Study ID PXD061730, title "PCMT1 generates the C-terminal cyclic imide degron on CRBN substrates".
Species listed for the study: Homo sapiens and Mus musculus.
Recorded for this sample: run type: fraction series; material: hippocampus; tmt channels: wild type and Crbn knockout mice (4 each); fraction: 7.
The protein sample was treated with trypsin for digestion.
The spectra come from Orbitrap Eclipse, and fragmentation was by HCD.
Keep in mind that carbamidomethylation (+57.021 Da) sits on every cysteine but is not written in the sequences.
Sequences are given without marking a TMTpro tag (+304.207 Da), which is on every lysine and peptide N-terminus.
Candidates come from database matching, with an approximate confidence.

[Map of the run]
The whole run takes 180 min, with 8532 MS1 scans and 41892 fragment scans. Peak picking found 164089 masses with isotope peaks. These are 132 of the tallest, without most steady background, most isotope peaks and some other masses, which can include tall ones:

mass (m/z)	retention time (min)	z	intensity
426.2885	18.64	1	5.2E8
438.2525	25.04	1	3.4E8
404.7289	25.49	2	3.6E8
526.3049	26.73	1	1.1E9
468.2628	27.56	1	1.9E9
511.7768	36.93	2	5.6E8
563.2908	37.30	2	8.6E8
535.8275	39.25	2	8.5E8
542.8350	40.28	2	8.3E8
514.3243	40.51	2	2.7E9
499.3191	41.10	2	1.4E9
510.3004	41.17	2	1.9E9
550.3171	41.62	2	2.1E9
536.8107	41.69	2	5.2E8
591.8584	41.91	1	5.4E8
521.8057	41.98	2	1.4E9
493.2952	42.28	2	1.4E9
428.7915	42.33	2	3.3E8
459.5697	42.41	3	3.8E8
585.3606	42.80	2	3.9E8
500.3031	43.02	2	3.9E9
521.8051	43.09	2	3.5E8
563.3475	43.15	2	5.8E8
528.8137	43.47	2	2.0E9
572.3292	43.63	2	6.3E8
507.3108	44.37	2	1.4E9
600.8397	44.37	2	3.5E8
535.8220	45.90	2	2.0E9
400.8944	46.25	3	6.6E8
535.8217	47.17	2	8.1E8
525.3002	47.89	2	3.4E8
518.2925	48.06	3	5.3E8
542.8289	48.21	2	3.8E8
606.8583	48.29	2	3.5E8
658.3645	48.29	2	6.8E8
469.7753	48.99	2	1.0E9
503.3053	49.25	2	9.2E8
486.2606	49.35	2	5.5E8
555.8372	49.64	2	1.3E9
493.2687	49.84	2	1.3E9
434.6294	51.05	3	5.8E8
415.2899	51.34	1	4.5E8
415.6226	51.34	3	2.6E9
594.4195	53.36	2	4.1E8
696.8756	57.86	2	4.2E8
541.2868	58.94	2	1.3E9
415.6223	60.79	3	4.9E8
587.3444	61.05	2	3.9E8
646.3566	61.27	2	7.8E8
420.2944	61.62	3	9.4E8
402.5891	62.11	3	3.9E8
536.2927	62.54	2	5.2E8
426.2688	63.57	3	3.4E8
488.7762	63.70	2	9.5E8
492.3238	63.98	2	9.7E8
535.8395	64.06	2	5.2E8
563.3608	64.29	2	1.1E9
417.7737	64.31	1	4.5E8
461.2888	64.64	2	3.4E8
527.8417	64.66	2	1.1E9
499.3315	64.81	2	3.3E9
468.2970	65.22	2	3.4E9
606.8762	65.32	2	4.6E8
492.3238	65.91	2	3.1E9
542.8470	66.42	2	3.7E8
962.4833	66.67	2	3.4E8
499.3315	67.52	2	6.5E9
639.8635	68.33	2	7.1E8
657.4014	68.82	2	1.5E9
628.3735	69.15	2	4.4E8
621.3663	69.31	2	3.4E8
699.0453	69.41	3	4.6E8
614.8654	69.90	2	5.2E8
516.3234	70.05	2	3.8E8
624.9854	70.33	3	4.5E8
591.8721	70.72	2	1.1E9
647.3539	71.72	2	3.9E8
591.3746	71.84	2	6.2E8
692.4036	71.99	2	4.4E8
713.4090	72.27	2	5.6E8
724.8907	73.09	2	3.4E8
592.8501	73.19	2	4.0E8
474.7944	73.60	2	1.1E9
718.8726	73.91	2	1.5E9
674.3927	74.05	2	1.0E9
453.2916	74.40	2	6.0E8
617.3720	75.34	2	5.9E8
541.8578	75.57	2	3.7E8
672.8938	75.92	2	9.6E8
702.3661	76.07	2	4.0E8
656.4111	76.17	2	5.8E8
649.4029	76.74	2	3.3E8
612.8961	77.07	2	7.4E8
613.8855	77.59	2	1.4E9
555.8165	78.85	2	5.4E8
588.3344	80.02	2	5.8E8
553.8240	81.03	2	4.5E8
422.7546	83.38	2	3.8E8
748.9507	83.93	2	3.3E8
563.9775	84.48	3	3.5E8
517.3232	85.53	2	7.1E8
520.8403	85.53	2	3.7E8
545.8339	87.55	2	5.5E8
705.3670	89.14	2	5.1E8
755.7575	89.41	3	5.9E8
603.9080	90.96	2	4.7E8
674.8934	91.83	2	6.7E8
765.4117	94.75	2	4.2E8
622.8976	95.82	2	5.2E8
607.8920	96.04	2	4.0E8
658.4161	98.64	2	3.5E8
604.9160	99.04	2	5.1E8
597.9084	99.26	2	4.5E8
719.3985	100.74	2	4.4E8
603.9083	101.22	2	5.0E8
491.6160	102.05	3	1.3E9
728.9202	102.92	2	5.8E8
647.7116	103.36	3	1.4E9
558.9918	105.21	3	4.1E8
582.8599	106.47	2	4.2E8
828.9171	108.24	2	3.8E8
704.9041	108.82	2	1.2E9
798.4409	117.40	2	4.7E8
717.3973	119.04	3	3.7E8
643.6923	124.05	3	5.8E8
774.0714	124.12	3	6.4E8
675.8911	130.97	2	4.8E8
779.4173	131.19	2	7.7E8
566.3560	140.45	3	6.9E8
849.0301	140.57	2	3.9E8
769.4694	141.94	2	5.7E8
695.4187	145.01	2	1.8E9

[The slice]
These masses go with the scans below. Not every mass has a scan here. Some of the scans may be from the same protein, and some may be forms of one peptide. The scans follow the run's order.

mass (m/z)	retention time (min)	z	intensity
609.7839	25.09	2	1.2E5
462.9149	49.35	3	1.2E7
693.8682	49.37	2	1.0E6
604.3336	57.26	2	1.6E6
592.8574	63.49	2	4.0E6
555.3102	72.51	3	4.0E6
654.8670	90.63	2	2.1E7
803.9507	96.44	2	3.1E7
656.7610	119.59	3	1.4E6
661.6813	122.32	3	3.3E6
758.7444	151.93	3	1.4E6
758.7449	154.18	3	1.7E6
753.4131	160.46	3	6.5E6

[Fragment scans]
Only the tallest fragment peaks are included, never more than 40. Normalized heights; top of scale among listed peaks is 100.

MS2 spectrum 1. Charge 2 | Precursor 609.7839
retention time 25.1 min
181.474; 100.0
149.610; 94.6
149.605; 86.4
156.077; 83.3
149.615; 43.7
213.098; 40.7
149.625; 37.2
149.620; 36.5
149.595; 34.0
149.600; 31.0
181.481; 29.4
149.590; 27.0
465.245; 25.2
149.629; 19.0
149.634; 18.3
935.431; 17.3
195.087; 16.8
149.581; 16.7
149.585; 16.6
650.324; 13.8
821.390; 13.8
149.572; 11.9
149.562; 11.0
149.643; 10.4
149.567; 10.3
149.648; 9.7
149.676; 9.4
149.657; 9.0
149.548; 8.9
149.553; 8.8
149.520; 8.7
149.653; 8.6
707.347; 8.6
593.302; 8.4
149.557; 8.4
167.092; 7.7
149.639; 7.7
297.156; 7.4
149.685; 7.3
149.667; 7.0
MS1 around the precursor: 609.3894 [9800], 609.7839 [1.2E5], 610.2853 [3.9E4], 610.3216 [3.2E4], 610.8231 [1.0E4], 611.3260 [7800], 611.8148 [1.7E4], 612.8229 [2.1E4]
Fragment annotation:
y1 156.08
y2-H2O 195.09
y2 213.10
b1 465.25
b2 593.30
b3 650.32
b4 707.35
b5 821.39
b6 935.43
Sequences that fit:
- CQGGNNAGH | 99%
From: Adenylosuccinate synthetase isozyme 2 (Adss2, P46664) (or a close relative)

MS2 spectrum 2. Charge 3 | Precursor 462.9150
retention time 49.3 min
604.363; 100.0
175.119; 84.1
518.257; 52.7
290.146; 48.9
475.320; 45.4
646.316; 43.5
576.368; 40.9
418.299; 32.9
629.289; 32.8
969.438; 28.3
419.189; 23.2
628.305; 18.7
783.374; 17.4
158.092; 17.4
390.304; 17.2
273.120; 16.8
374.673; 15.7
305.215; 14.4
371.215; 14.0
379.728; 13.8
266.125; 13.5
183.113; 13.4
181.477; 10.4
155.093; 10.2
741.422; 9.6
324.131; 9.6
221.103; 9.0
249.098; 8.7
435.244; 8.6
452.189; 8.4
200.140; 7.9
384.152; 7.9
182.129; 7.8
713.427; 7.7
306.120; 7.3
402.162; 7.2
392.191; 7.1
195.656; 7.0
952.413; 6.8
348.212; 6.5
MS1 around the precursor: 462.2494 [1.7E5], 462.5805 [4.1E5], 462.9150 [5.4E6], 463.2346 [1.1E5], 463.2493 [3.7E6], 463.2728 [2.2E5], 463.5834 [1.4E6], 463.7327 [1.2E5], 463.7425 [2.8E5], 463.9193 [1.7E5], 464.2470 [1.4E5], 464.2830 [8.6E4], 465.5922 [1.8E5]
Fragment annotation:
y1-NH3 158.09
y1 175.12
internal HQ 266.13
y2-NH3 273.12
y2 290.15
cleaved tag 305.22
internal GEH-H2O 306.12
internal GEH 324.13
b4++ 371.22
a1 390.30
y6++ 392.19
y3-NH3 402.16
b1 418.30
y3 419.19
b5++ 435.24
internal GEHQ 452.19
b2 475.32
y4 518.26
a3 576.37
b3 604.36
y5-H2O 628.31
y5-NH3 629.29
y5 646.32
a4 713.43
b4 741.42
y6 783.37
y8-NH3 952.41
y8 969.44
Sequences that fit:
- IGEHQVEDR | 99%
From: Synapsin-2 (Syn2, Q64332)

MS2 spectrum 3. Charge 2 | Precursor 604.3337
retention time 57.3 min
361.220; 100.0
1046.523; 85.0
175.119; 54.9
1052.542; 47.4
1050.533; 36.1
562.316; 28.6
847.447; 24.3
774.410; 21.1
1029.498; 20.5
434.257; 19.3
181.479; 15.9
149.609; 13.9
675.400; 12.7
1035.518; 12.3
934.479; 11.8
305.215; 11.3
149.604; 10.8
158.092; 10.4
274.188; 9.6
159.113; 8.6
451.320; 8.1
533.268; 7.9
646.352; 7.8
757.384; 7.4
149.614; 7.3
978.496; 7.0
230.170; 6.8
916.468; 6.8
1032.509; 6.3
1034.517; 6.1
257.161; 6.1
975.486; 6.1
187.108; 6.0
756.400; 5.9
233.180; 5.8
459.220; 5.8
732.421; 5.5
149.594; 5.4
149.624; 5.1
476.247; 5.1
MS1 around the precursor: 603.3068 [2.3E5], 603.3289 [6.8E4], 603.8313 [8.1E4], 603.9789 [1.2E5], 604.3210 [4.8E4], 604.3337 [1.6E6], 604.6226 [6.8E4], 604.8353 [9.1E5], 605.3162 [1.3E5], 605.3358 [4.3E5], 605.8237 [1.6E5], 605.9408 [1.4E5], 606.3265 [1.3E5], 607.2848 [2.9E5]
Fragment annotation:
y1-NH3 158.09
internal SV-CO 159.11
y1 175.12
internal SV 187.11
y2-NH3 257.16
y2 274.19
cleaved tag 305.22
y3 361.22
b1 434.26
y4-NH3 459.22
y4 476.25
y5 533.27
b2 562.32
y6 646.35
b3 675.40
b4 732.42
y7-H2O 756.40
y7-NH3 757.38
y7 774.41
b5 847.45
b6-H2O 916.47
b6 934.48
Sequences that fit:
- EQIGDSVR | 99%
From: Interferon alpha/beta receptor 2 (Ifnar2, O35664)

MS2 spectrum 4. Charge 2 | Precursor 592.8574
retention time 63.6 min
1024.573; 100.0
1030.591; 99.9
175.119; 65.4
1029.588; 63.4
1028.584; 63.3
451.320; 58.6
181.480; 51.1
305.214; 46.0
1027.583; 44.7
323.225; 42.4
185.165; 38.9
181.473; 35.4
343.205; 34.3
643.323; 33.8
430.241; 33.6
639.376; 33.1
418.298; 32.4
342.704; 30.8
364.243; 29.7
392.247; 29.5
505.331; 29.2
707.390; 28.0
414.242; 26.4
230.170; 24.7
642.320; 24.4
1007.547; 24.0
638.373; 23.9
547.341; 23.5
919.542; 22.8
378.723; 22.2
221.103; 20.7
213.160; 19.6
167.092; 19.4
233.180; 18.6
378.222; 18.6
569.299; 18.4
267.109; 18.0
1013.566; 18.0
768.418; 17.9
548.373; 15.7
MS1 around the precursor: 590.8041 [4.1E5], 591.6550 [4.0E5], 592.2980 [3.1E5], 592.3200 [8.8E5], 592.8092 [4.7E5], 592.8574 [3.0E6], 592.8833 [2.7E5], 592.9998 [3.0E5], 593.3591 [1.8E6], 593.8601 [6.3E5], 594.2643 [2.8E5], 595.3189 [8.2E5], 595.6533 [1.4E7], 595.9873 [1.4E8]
Fragment annotation:
y1 175.12
cleaved tag 305.21
b4++ 378.22
b1 418.30
b2 547.34
y6 638.37
Sequences that fit:
- LEHAAALR | 90%
From: GRIP1-associated protein 1 (Gripap1, Q8VD04)

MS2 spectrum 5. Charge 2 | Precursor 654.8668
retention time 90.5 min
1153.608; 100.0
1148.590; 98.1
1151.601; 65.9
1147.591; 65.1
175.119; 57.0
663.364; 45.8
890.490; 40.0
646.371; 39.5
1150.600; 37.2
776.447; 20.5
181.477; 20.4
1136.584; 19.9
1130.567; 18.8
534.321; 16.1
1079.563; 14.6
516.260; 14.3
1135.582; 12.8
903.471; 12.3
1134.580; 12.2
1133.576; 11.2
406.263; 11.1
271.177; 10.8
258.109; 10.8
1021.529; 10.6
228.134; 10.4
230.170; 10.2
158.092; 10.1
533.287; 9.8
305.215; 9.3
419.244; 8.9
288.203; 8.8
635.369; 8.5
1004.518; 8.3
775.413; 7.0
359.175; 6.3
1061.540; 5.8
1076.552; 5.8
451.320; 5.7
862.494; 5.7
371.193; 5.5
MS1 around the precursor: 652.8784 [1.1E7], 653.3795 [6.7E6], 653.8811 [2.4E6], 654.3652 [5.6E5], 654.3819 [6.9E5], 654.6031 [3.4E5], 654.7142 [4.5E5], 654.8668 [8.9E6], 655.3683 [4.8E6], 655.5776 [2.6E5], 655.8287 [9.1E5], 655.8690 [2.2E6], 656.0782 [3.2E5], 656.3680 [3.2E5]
Fragment annotation:
y1-NH3 158.09
y1 175.12
y2-NH3 271.18
y2 288.20
cleaved tag 305.22
internal LNM 359.18
internal QEL 371.19
b1 406.26
y3 419.24
y4-NH3 516.26
y4 533.29
b2 534.32
a3 635.37
y5 646.37
b3 663.36
y6 775.41
b4 776.45
a5 862.49
b5 890.49
y7 903.47
b6 1021.53
Sequences that fit:
- TQELNMLR | 99%
From: GRIP1-associated protein 1 (Gripap1, Q8VD04)

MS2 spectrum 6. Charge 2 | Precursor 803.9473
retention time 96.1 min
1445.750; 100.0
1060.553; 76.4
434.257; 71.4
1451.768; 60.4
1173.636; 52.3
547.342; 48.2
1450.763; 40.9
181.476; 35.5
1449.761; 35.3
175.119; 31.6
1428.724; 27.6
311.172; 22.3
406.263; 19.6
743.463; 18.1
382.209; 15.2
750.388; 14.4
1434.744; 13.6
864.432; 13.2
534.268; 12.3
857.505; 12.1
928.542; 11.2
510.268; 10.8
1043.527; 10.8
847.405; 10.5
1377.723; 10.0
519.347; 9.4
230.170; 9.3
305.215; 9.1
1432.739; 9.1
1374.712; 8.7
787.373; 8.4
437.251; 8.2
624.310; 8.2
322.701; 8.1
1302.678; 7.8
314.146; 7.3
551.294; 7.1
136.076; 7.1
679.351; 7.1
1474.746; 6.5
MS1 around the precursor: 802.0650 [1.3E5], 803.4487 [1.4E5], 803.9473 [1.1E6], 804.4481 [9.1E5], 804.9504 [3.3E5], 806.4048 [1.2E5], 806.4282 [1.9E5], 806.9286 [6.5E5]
Fragment annotation:
imm Y 136.08
y1 175.12
cleaved tag 305.22
internal PVN 311.17
internal NAQ 314.15
internal PVNA 382.21
a1 406.26
b1 434.26
y3 437.25
internal PVNAQ 510.27
a2 519.35
y4-NH3 534.27
b2 547.34
y4 551.29
internal PVNAQN 624.31
y5 679.35
b4 743.46
y6 750.39
y7-NH3 847.41
b5 857.51
y7 864.43
b6 928.54
y9-NH3 1043.53
y9 1060.55
y10 1173.64
Sequences that fit:
- ELPVNAQNYVR | 99%
From: Adenylosuccinate synthetase isozyme 2 (Adss2, P46664)

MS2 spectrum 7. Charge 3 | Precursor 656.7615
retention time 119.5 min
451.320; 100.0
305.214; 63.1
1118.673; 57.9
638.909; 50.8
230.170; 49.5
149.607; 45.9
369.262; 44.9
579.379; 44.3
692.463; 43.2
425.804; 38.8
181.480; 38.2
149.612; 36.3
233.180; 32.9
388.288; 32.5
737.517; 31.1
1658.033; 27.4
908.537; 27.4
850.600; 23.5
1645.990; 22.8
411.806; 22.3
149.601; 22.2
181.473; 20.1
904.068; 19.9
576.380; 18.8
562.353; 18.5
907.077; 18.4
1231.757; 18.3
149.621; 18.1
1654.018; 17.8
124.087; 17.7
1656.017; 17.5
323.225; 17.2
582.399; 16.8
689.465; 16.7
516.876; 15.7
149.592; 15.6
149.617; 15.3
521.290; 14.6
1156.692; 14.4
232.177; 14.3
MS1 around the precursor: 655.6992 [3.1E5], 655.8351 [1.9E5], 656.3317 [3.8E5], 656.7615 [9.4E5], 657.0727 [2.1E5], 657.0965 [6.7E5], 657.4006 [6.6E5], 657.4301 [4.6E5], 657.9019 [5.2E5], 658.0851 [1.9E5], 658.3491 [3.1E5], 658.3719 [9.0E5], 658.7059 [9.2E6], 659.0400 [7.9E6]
Fragment annotation:
cleaved tag 305.21
b1++ 369.26
b2++ 425.80
y1 451.32
y2-NH3 562.35
y2 579.38
b6++ 638.91
y3 692.46
b1 737.52
b2 850.60
y5 908.54
y7 1118.67
y8 1231.76
Sequences that fit:
- KLPLTDLQK | 99%
From: Amphoterin-induced protein 1 (Amigo1, Q80ZD8)

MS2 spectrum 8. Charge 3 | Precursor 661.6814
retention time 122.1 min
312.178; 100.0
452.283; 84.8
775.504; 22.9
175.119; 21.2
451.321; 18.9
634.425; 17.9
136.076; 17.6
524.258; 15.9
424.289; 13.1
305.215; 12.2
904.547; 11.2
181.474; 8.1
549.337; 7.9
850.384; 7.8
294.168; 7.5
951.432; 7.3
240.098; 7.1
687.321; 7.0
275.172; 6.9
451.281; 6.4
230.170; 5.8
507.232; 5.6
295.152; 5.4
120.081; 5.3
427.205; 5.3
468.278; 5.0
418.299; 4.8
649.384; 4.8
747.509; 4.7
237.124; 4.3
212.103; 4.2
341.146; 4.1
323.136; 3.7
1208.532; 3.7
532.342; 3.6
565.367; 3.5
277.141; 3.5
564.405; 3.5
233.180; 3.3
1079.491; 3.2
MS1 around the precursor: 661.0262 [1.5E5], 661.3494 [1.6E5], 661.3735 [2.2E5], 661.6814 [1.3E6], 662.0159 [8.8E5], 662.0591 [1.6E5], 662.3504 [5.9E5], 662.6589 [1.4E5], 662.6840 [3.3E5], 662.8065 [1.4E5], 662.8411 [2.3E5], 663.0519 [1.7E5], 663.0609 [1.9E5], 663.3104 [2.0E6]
Fragment annotation:
imm F 120.08
imm Y 136.08
y1 175.12
y2-H2O 294.17
y2-NH3 295.15
cleaved tag 305.22
y2 312.18
a1 424.29
y3 427.21
b1 452.28
y4-NH3 507.23
y4 524.26
b2 549.34
a3 634.43
y5 687.32
a4 747.51
b4 775.50
y6 850.38
b5 904.55
y7 951.43
y8 1079.49
y9 1208.53
Sequences that fit:
- FPLIEQTYYPN[+0.9840]HR | 99%
From: Synapsin-2 (Syn2, Q64332)

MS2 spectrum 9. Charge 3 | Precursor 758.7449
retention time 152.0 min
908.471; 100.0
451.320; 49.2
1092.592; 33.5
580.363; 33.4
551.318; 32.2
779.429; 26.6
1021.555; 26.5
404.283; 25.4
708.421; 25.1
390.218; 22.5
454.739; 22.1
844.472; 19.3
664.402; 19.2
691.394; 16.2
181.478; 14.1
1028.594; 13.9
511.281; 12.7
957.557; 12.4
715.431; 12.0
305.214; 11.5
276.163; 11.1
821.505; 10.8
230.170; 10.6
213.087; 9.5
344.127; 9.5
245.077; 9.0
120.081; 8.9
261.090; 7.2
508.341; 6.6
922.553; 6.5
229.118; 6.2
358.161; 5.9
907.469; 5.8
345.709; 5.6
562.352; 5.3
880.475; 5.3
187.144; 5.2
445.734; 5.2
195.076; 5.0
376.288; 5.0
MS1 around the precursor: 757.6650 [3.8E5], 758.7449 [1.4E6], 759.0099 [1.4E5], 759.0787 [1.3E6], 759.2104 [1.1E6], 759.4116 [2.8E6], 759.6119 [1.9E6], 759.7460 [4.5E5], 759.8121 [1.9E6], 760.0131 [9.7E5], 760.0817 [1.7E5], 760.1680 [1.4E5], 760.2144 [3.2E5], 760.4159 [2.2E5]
Fragment annotation:
internal LD 229.12
internal DE 245.08
internal ME 261.09
cleaved tag 305.21
y3-H2O++ 345.71
internal LDE 358.16
a1 376.29
b1 404.28
y1 451.32
b2 551.32
y2-H2O 562.35
y2 580.36
b3 664.40
y3-NH3 691.39
y3 708.42
b4-CH4SO 715.43
b4 779.43
y4 821.51
b5-CH4SO 844.47
a5 880.48
b5 908.47
y5 922.55
b6-CH4SO 957.56
b6 1021.56
b7-CH4SO 1028.59
b7 1092.59
Sequences that fit:
- VM[+15.9949]LDELAMETLQEK | 99%
From: GRIP1-associated protein 1 (Gripap1, Q8VD04)

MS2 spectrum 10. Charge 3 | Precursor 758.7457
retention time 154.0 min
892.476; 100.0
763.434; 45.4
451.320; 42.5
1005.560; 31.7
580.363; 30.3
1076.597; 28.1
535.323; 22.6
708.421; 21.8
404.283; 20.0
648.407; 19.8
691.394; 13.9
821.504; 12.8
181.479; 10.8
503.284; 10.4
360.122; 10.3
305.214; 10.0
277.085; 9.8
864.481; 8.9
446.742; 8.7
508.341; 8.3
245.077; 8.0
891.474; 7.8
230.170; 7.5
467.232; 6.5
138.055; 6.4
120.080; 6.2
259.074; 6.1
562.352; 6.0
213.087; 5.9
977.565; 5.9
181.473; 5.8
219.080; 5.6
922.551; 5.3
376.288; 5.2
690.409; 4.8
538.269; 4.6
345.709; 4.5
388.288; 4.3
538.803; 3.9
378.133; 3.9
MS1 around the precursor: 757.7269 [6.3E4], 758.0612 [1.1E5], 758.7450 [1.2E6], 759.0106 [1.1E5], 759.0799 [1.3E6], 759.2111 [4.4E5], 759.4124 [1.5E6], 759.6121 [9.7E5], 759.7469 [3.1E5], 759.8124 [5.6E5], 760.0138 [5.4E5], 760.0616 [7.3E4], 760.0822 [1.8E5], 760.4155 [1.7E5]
The same precursor as scan 9, but 2 min later. A modification may sit on another residue here, which would move the fragments between the two sites. The peaks in common include scan 9's b1, y1, y2, y3, y4 and y5.
Fragment annotation:
internal AM[+15.9949] 219.08
internal DE 245.08
internal M[+15.9949]E-H2O 259.07
internal M[+15.9949]E 277.09
cleaved tag 305.21
y3-H2O++ 345.71
internal M[+15.9949]ET-H2O 360.12
a1 376.29
internal M[+15.9949]ET 378.13
b1 404.28
y1 451.32
b2 535.32
y2-H2O 562.35
y2 580.36
b3 648.41
y3-H2O 690.41
y3-NH3 691.39
y3 708.42
b4 763.43
y4 821.50
a5 864.48
b5 892.48
y5 922.55
a6 977.57
b6 1005.56
b7 1076.60
Sequences that fit:
- VMLDELAM[+15.9949]ETLQEK | 99%
From: GRIP1-associated protein 1 (Gripap1, Q8VD04)

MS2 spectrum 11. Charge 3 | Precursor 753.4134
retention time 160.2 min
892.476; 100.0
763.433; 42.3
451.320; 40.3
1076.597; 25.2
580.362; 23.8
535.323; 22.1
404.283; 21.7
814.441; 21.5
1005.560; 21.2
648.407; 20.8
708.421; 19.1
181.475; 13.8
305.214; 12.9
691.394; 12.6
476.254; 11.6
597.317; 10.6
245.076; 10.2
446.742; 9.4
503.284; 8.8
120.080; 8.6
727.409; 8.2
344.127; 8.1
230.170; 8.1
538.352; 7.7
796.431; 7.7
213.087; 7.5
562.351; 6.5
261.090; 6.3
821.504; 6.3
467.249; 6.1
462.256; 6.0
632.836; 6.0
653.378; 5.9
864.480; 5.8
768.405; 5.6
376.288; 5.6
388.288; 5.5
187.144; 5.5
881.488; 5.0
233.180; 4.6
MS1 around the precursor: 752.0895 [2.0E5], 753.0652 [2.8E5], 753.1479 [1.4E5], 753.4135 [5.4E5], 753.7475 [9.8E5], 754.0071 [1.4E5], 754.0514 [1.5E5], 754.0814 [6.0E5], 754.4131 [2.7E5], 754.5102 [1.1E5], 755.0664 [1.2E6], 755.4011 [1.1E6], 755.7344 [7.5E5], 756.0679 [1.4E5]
Relative to scan 9, this peptide measures about 15.99 Da lighter. The peaks in common include scan 9's b1, y1, y2, y3 and y4. Shifted by that mass: that scan's b2 to 535.32, b3 to 648.41, b4 to 763.43, b5 to 892.48, b6 to 1005.56.
Fragment annotation:
internal DE 245.08
internal ME 261.09
cleaved tag 305.21
a1 376.29
b1 404.28
y1 451.32
b2 535.32
y2-H2O 562.35
y2 580.36
b3 648.41
y3-NH3 691.39
y3 708.42
b4 763.43
y4 821.50
a5 864.48
b5 892.48
b6 1005.56
b7 1076.60
Sequences that fit:
- VMLDELAMETLQEK | 99%
From: GRIP1-associated protein 1 (Gripap1, Q8VD04)

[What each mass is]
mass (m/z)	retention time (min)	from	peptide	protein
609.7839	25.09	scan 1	CQGGNNAGH	Adss2 (or a close relative)
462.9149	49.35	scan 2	IGEHQVEDR	Syn2
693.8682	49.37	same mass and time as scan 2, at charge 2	IGEHQVEDR	Syn2
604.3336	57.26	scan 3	EQIGDSVR	Ifnar2
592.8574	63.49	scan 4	LEHAAALR	Gripap1
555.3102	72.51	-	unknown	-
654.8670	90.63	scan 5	TQELNMLR	Gripap1
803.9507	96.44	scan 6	ELPVNAQNYVR	Adss2
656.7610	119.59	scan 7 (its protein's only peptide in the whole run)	KLPLTDLQK	Amigo1 (rests on one peptide)
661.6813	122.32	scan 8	FPLIEQTYYPN[+0.9840]HR	Syn2
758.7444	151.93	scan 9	VM[+15.9949]LDELAMETLQEK	Gripap1
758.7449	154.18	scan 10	VMLDELAM[+15.9949]ETLQEK	Gripap1
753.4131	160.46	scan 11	VMLDELAMETLQEK	Gripap1

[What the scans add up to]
- Scans 1 and 6: 2 peptides of Adenylosuccinate synthetase isozyme 2 (Adss2, P46664). These scans cover residues 60-68 and 420-430 of its 456 residues. 1 of the peptides could also come from a close relative.
- Scans 2 and 8: 2 peptides of Synapsin-2 (Syn2, Q64332). These scans cover residues 245-257 and 396-404 of its 586 residues.
- Scans 4, 5, 9, 10 and 11: 3 peptides of GRIP1-associated protein 1 (Gripap1, Q8VD04). These scans cover residues 300-307, 318-325 and 396-409 of its 806 residues.